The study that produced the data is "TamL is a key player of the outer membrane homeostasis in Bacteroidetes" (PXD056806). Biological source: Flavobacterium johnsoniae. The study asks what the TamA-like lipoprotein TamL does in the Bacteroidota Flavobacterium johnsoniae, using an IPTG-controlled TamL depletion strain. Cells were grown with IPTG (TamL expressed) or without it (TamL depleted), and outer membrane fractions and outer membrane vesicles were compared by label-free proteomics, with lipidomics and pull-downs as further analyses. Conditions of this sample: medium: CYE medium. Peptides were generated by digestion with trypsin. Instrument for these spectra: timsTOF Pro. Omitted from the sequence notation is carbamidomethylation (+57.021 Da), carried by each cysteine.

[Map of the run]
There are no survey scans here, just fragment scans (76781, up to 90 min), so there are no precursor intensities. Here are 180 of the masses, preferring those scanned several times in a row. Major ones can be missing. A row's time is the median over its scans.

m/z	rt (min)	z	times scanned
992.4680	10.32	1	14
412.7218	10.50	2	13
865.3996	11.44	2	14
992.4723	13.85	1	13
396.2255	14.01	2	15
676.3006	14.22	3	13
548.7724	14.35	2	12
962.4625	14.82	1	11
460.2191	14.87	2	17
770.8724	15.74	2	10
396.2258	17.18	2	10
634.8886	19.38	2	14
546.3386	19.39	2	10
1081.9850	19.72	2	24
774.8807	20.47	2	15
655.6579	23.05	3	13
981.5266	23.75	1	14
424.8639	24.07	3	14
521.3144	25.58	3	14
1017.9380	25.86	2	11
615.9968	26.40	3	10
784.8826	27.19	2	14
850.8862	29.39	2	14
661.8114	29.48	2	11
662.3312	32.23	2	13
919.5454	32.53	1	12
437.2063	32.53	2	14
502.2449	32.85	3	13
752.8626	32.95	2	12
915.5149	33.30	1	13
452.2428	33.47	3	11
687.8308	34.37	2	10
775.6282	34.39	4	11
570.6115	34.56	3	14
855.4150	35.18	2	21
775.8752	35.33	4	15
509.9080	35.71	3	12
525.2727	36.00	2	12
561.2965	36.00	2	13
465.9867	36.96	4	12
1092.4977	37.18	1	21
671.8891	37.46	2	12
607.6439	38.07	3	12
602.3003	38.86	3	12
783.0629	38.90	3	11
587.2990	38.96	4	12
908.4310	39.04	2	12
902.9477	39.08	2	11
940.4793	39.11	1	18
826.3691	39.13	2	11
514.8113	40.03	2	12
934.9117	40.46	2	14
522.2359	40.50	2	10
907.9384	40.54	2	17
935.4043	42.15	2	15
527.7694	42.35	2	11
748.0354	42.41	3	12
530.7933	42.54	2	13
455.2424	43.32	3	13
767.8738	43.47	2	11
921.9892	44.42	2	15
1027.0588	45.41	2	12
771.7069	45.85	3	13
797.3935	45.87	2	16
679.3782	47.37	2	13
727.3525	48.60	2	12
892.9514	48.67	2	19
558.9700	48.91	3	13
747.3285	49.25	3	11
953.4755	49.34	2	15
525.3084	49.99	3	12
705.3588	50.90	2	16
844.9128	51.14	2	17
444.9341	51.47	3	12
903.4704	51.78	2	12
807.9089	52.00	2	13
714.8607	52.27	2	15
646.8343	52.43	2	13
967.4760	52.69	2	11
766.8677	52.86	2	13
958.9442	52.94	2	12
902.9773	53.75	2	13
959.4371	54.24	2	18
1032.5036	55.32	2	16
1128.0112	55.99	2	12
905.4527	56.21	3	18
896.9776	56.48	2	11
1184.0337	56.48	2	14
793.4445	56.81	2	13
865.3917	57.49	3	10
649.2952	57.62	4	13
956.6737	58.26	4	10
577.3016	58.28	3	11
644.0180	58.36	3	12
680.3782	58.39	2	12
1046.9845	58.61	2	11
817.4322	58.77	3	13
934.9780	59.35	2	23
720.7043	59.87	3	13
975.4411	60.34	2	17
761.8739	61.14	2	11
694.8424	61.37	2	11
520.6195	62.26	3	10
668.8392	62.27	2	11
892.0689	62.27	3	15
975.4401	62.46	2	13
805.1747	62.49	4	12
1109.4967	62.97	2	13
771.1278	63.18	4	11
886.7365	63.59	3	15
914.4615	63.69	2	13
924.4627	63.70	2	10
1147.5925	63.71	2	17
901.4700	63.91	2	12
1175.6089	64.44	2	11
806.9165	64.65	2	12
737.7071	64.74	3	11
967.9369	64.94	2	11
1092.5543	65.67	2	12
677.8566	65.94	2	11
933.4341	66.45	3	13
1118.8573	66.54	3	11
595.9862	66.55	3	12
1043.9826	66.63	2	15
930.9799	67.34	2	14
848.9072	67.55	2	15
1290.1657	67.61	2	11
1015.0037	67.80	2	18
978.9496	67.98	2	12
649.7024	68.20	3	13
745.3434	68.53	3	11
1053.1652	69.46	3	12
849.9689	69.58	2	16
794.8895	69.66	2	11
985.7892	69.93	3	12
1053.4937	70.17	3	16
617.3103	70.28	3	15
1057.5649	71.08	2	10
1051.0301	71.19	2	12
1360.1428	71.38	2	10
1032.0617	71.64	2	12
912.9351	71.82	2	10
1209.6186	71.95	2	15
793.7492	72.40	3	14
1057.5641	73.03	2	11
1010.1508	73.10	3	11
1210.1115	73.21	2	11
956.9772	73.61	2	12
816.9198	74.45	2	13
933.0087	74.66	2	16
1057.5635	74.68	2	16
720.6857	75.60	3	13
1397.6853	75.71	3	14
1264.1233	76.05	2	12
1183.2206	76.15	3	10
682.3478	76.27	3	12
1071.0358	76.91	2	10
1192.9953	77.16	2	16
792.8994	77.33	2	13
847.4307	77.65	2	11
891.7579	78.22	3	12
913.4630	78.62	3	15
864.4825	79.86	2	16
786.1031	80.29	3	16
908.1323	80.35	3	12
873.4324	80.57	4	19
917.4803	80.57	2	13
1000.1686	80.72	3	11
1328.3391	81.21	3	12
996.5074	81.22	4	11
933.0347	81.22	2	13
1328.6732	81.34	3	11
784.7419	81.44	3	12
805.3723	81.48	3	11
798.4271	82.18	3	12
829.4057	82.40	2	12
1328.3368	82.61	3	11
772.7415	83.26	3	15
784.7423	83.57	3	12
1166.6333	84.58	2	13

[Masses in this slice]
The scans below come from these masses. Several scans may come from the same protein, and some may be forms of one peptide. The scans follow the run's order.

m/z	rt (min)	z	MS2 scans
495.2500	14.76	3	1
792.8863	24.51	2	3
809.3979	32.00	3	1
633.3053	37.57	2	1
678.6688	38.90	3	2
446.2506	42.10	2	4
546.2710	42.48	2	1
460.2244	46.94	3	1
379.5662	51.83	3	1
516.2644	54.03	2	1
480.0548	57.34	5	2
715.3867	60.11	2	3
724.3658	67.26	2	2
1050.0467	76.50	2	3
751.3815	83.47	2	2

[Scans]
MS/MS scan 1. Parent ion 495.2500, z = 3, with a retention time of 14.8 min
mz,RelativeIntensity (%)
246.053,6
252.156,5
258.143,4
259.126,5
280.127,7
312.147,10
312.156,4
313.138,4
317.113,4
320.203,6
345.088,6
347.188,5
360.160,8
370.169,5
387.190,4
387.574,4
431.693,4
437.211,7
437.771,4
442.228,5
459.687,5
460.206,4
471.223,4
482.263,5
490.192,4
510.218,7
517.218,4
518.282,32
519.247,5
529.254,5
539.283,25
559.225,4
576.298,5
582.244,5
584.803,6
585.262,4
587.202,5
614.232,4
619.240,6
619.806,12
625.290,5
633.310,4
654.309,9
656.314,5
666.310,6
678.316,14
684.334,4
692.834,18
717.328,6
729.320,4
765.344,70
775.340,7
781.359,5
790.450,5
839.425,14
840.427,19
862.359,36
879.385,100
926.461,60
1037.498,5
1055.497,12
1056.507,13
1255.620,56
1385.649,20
Interpretation: VESIESGKDGYTAK, very high
Source protein: DUF3221 domain-containing protein (SAMN05444388_11147, A0A1M5TA85)
Ions assigned:
- y9, 926.461
- y12, 1255.620
- y5, 539.283
- y13²⁺, 692.834
- y8, 839.425
- y10 iso1, 1056.507
- y12-NH3²⁺, 619.806
- y10, 1055.497
- y6, 654.309
- y11²⁺, 584.803
- y10-H2O, 1037.498
- b12-NH3²⁺, 625.290
- y10-H2O²⁺, 519.247
- y4, 482.263
- IESG internal, 387.190

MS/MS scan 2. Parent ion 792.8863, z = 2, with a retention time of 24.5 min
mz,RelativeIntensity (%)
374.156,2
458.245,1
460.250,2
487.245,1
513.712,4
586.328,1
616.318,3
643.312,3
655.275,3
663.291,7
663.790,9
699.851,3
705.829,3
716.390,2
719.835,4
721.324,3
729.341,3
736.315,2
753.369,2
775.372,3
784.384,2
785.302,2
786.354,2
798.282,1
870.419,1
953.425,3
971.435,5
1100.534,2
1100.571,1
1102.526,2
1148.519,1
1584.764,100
Interpretation: GEIWKTDDENHIK, high
Source protein: DUF3221 domain-containing protein (SAMN05444388_11147, A0A1M5TA85)
Ions assigned:
- p, 1584.764
- b11²⁺ iso1, 663.790
- b11²⁺, 663.291
- y8, 971.435
- b12²⁺, 719.835
- y11²⁺, 699.851
- y8-H2O, 953.425
- y10²⁺, 643.312
- p-NH3²⁺, 784.384

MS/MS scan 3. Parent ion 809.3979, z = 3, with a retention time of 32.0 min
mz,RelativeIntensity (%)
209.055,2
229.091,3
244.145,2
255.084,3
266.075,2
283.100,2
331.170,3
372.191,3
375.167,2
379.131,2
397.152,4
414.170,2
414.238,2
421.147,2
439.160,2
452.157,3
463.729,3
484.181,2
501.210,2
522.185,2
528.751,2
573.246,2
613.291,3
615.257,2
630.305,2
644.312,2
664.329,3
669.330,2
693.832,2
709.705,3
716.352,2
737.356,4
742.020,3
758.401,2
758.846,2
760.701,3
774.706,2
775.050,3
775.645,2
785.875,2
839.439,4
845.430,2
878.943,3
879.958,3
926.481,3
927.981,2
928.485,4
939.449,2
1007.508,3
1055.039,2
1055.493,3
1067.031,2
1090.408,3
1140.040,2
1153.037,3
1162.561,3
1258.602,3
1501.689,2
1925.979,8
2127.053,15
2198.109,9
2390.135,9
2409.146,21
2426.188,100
Compared with scan 1, the neutral mass is about 942.44 Da heavier. The peaks in common include scan 1's y8 and y10. Shifted by that mass: that scan's y12 to 2198.109 (y22 here).
Interpretation: NNANSAVSGKVESIESGKDGYTAK, high
Source protein: DUF3221 domain-containing protein (SAMN05444388_11147, A0A1M5TA85)
Ions assigned:
- p, 2426.188
- y21, 2127.053
- y22, 2198.109
- y19, 1925.979
- y18²⁺ iso1, 928.485
- b4-NH3, 397.152
- y8, 839.439
- y9²⁺, 463.729
- y10, 1055.493
- b13, 1258.602
- b2, 229.091
- b3-NH3, 283.100
- y21-H2O²⁺, 1055.039
- y18²⁺, 927.981
- b16-NH3²⁺, 785.875
- b4, 414.170
- b5, 501.210
- b5-NH3, 484.181

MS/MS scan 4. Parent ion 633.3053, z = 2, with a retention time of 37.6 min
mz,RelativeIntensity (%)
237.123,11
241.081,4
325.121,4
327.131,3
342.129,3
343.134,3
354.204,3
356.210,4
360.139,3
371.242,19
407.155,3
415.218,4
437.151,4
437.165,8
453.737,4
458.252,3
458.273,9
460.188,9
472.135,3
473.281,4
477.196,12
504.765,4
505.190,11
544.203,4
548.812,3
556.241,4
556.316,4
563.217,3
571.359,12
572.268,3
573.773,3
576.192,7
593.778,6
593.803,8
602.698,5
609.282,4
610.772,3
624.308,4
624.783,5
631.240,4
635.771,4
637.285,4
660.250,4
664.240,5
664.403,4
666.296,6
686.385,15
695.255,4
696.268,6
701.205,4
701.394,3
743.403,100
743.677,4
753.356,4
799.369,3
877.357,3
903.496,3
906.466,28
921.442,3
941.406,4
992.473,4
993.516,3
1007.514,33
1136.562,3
Interpretation: EETYGDISPVR, very high
Source protein: tRNA-2-methylthio-N(6)-dimethylallyladenosine synthase (miaB, A5FIU2)
Ions assigned:
- y7, 743.403
- y9, 1007.514
- y8, 906.466
- y3, 371.242
- y6, 686.385
- y5, 571.359
- b4-H2O, 505.190
- y4, 458.273
- TYGD internal, 437.165
- p-NH3²⁺, 624.783
- b6, 695.255
- b2-H2O, 241.081
- y8²⁺, 453.737
- p-H2O²⁺, 624.308
- b3, 360.139
- b8-H2O, 877.357
- y10, 1136.562
- b3-H2O, 342.129

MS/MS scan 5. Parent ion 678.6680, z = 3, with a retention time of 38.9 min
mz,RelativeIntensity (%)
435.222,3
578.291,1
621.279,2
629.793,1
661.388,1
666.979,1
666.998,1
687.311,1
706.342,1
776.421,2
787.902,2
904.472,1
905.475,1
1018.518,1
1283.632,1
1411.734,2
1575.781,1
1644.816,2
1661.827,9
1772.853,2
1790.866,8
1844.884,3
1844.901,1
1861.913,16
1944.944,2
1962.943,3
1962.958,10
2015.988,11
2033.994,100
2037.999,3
Interpretation: SREPQSIM(+15.99)AEIQDLWSK, low
Source protein: tRNA-2-methylthio-N(6)-dimethylallyladenosine synthase (miaB, A5FIU2), if the peptide is right
Ions assigned:
- p, 2033.994
- y14, 1661.827
- y15, 1790.866
- y15-H2O, 1772.853
- y14-NH3, 1644.816
- y8, 1018.518

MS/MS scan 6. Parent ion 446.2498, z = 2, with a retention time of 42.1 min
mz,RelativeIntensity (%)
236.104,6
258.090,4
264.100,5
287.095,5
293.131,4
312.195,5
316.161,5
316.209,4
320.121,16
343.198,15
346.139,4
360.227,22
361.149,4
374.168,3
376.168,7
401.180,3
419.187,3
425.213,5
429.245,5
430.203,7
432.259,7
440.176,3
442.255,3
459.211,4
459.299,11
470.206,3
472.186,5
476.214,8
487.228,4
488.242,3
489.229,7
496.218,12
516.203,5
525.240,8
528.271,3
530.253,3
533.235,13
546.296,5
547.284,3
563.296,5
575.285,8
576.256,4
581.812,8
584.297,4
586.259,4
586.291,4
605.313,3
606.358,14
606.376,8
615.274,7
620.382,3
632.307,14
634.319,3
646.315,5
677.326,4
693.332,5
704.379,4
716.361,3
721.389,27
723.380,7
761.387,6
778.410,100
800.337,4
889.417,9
Interpretation: IGDFVNVK, very high
Source protein: tRNA-2-methylthio-N(6)-dimethylallyladenosine synthase (miaB, A5FIU2)
Ions assigned:
- y7, 778.410
- y6, 721.389
- y3, 360.227
- y3-NH3, 343.198
- y5, 606.358
- y4, 459.299
- DFVN internal, 476.214
- y7-NH3, 761.387
- b6, 646.315

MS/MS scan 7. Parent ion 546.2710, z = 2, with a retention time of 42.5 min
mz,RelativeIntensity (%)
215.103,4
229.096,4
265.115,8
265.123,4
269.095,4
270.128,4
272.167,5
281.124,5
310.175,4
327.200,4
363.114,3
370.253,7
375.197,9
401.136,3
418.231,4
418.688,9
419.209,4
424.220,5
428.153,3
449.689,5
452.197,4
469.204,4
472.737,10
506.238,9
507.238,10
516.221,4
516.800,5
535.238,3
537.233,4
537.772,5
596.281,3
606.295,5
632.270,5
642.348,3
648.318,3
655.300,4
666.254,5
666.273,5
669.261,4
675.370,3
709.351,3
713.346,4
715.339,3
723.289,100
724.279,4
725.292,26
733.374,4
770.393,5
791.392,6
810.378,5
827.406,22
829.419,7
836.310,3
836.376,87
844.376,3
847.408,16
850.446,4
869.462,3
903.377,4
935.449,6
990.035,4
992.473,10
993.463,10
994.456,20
Interpretation: VGVLGCMAER, very high
Source protein: tRNA-2-methylthio-N(6)-dimethylallyladenosine synthase (miaB, A5FIU2)
Ions assigned:
- y6, 723.289
- y7, 836.376
- y9, 992.473
- y7²⁺, 418.688
- y4, 506.238
- y3, 375.197
- y8, 935.449
- y5, 666.273
- GVLG internal, 327.200
- CMA internal, 363.114

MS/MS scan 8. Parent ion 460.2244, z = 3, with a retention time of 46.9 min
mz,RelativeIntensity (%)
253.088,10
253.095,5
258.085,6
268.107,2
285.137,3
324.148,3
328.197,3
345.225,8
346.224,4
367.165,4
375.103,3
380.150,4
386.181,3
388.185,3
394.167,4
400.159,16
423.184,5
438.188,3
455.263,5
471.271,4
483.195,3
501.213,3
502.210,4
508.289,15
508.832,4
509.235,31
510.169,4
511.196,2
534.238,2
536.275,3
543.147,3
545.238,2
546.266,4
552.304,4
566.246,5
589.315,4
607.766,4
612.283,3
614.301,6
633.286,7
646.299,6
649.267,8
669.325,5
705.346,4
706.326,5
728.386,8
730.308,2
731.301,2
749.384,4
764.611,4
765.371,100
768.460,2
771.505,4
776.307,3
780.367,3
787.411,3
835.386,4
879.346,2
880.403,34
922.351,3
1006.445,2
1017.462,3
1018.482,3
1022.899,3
Interpretation: ITFHDPCYLGR, very high
Source protein: Cysteine-rich domain-containing protein (SAMN05444388_10252, A0A1M5IDL9)
Ions assigned:
- y6, 765.371
- y7, 880.403
- y8²⁺, 509.235
- y4, 508.289
- y3, 345.225
- y10²⁺, 633.286
- b5, 614.301
- HD internal, 253.095
- TFH internal, 386.181
- TFHD internal, 501.213
- y3-NH3, 328.197
- FH internal, 285.137
- y8, 1017.462
- PCYL internal, 534.238

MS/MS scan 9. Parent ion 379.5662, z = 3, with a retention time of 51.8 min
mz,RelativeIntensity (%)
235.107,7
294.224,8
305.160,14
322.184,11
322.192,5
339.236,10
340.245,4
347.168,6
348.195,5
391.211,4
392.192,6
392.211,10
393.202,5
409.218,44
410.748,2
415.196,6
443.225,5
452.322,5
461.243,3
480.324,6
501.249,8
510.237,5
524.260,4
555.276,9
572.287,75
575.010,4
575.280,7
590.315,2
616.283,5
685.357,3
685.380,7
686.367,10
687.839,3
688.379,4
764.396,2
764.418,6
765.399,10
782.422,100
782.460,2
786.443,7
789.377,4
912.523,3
Interpretation: ILKPIYSFR, very high
Source protein: Putative N6-adenine-specific DNA methylase (SAMN05444388_105241, A0A1M7BIS7)
Ions assigned:
- y6, 782.422
- y4, 572.287
- y3, 409.218
- y2-NH3, 305.160
- y2, 322.184
- y6-NH3, 765.399
- LKP internal, 339.236
- SF internal, 235.107
- y3-NH3, 392.192
- y6-H2O, 764.418
- b4, 452.322
- y3-H2O, 391.211
- y5, 685.357

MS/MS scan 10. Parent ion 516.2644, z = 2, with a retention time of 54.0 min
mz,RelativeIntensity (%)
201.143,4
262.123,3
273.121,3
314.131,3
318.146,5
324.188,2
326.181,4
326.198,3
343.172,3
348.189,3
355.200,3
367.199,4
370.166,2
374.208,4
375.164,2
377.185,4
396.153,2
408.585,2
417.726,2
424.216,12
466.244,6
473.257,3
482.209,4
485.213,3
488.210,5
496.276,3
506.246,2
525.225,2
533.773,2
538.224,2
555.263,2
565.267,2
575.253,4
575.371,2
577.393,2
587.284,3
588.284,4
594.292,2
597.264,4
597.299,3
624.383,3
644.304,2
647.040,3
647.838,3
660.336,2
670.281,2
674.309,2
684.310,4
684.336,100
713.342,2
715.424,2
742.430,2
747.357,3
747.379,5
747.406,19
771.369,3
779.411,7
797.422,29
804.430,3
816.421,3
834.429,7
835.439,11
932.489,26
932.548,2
Interpretation: SFLPYGYGK, very high
Source protein: Methyltransferase domain-containing protein (SAMN05444388_101144, A0A1M6RNV2)
Ions assigned:
- y6, 684.336
- y7, 797.422
- y4, 424.216
- PYG internal, 318.146
- y3, 367.199
- LPY internal, 374.208
- y5, 587.284
- b3, 348.189

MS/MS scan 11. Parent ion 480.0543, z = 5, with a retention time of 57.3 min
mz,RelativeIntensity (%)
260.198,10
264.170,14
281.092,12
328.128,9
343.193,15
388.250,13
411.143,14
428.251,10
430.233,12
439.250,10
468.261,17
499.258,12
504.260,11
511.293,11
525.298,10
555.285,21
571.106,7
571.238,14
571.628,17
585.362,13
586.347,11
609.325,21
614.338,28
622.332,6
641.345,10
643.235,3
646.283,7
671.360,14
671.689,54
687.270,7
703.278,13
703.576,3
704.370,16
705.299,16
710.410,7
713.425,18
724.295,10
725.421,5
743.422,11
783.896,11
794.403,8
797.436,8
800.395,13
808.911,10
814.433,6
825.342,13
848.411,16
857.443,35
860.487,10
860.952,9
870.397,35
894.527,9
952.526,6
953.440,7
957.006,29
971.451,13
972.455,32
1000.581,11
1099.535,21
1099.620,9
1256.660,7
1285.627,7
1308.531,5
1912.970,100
Interpretation: IGDVVSLKGEIWKTDDENHIK, very high
Source protein: DUF3221 domain-containing protein (SAMN05444388_11147, A0A1M5TA85)
Ions assigned:
- y16, 1912.970
- y7, 870.397
- y16²⁺, 957.006
- y9, 1099.535
- y15³⁺, 609.325
- b13²⁺, 713.425
- y14³⁺, 571.628
- y18³⁺, 704.370
- y14-NH3²⁺, 848.411
- y17³⁺, 671.360
- y8, 971.451
- y4, 511.293
- y13-H2O²⁺, 783.896
- y2, 260.198
- LKGE internal, 428.251
- y8-H2O, 953.440
- y10, 1285.627
- y5-H2O, 622.332

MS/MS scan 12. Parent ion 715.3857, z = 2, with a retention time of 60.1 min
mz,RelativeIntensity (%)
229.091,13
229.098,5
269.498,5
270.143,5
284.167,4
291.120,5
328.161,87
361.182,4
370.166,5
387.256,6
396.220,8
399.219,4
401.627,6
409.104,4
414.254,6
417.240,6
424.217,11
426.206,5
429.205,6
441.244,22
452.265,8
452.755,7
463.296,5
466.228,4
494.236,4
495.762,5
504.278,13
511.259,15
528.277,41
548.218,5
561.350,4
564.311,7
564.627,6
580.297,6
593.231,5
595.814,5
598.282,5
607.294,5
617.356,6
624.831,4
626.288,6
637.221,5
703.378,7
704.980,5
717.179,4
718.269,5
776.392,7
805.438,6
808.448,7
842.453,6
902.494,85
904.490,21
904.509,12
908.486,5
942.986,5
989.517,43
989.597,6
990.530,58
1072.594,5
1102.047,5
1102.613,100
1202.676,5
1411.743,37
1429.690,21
Interpretation: NNVLSPSTLSLER, very high
Source protein: Methyltransferase domain-containing protein (SAMN05444388_101144, A0A1M6RNV2)
Ions assigned:
- y10, 1102.613
- b3, 328.161
- y8, 902.494
- y9, 989.517
- b5, 528.277
- b4, 441.244
- b5-NH3, 511.259
- b2, 229.091
- y4, 504.278
- b4-NH3, 424.217
- y7, 805.438
- y5, 617.356
- y3, 417.240
- b9-H2O, 908.486
- PSTL internal, 399.219

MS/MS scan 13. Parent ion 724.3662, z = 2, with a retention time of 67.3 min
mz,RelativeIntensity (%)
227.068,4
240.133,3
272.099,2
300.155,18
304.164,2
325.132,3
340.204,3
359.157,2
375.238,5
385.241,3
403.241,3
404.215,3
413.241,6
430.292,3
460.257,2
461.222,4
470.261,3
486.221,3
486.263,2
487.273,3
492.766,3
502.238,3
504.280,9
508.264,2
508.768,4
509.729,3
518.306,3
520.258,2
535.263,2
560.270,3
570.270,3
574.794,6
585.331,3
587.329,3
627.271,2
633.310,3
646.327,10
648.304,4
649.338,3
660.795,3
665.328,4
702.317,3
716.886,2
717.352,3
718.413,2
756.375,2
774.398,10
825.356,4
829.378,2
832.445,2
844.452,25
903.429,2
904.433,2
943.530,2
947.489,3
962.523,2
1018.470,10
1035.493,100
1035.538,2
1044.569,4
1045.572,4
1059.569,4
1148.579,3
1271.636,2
Interpretation: GEIIPLCFKQEN, high
Source protein: Methyltransferase domain-containing protein (SAMN05444388_101144, A0A1M6RNV2)
Ions assigned:
- y8, 1035.493
- b3, 300.155
- PLCFKQ internal, 774.398
- y8-NH3, 1018.470
- b4, 413.241
- y9²⁺, 574.794
- y5, 665.328
- y5-NH3, 648.304
- y6, 825.356
- y9, 1148.579
- b11-H2O²⁺, 649.338

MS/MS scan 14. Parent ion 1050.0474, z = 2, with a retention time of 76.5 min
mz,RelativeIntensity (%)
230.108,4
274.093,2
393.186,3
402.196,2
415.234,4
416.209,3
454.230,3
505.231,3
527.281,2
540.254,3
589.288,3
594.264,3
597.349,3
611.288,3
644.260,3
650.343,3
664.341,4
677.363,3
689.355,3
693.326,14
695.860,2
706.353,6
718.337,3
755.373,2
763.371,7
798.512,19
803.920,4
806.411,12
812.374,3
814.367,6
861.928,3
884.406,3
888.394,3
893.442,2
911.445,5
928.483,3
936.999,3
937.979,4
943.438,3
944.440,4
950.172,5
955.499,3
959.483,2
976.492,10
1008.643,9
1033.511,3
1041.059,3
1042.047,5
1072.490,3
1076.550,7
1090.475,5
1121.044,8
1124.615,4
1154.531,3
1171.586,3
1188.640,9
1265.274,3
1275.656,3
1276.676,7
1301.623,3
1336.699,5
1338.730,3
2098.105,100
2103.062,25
Interpretation: EVYFATISIVNVGGPQNYK, high
Source protein: DUF3221 domain-containing protein (SAMN05444388_11147, A0A1M5TA85)
Ions assigned:
- b6-H2O, 693.326
- b7-H2O, 806.411
- y9, 976.492
- y11, 1188.640
- y7, 763.371
- y6, 706.353
- b8, 911.445
- b12, 1336.699
- p-H2O²⁺, 1041.059
- y12, 1275.656
- b8-H2O, 893.442

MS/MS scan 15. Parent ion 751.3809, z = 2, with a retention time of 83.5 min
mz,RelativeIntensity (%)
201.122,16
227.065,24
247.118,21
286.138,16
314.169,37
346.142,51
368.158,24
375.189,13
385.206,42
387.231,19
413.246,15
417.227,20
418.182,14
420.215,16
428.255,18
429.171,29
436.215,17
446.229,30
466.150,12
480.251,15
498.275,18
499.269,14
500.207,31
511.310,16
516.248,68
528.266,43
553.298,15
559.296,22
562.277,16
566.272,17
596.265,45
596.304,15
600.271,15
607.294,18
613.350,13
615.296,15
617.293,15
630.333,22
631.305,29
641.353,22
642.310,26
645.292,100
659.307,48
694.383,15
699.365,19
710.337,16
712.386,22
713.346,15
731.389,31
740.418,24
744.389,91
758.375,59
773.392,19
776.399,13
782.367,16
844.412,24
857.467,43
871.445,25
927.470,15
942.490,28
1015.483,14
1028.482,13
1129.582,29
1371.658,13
Interpretation: VMDVAELIANAQDL, very high
Source protein: Cysteine-rich domain-containing protein (SAMN05444388_10252, A0A1M5IDL9)
Ions assigned:
- b6, 645.292
- y7, 744.389
- b5, 516.248
- b7, 758.375
- b3, 346.142
- y8, 857.467
- AEL internal, 314.169
- y4, 446.229
- NAQD internal, 429.171
- y6, 631.305
- b9, 942.490
- b8, 871.445
- DVA internal, 286.138
- a6, 617.293
- y3, 375.189

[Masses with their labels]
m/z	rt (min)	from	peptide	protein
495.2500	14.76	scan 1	VESIESGKDGYTAK	DUF3221 domain-containing protein (A0A1M5TA85)
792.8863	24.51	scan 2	GEIWKTDDENHIK	DUF3221 domain-containing protein (A0A1M5TA85)
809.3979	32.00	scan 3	NNANSAVSGKVESIESGKDGYTAK	DUF3221 domain-containing protein (A0A1M5TA85)
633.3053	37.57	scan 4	EETYGDISPVR	miaB
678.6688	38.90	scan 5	SREPQSIM(+15.99)AEIQDLWSK (uncertain)	miaB, if the peptide is right
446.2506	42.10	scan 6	IGDFVNVK	miaB
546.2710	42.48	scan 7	VGVLGCMAER	miaB
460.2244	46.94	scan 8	ITFHDPCYLGR	Cysteine-rich domain-containing protein (A0A1M5IDL9)
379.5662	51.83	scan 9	ILKPIYSFR	Putative N6-adenine-specific DNA methylase (A0A1M7BIS7)
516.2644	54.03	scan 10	SFLPYGYGK	Methyltransferase domain-containing protein (A0A1M6RNV2)
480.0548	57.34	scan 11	IGDVVSLKGEIWKTDDENHIK	DUF3221 domain-containing protein (A0A1M5TA85)
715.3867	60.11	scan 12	NNVLSPSTLSLER	Methyltransferase domain-containing protein (A0A1M6RNV2)
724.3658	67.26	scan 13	GEIIPLCFKQEN	Methyltransferase domain-containing protein (A0A1M6RNV2)
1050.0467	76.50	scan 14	EVYFATISIVNVGGPQNYK	DUF3221 domain-containing protein (A0A1M5TA85)
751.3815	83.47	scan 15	VMDVAELIANAQDL	Cysteine-rich domain-containing protein (A0A1M5IDL9)

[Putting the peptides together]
- Scans 1, 2, 3, 11 and 14: 5 peptides of DUF3221 domain-containing protein (SAMN05444388_11147, A0A1M5TA85). These scans cover residues 25-48, 55-73 and 77-97 of its 105 residues.
- Scans 4, 6 and 7: 3 peptides of tRNA-2-methylthio-N(6)-dimethylallyladenosine synthase (miaB, A5FIU2). These scans cover residues 98-107, 152-162 and 454-461 of its 481 residues. Scan 5 may belong here too.
- Scans 8 and 15: 2 peptides of Cysteine-rich domain-containing protein (SAMN05444388_10252, A0A1M5IDL9). These scans cover residues 148-158 and 250-263 of its 263 residues.
- Scans 10, 12 and 13: 3 peptides of Methyltransferase domain-containing protein (SAMN05444388_101144, A0A1M6RNV2). These scans cover residues 48-56, 59-71 and 246-257 of its 257 residues.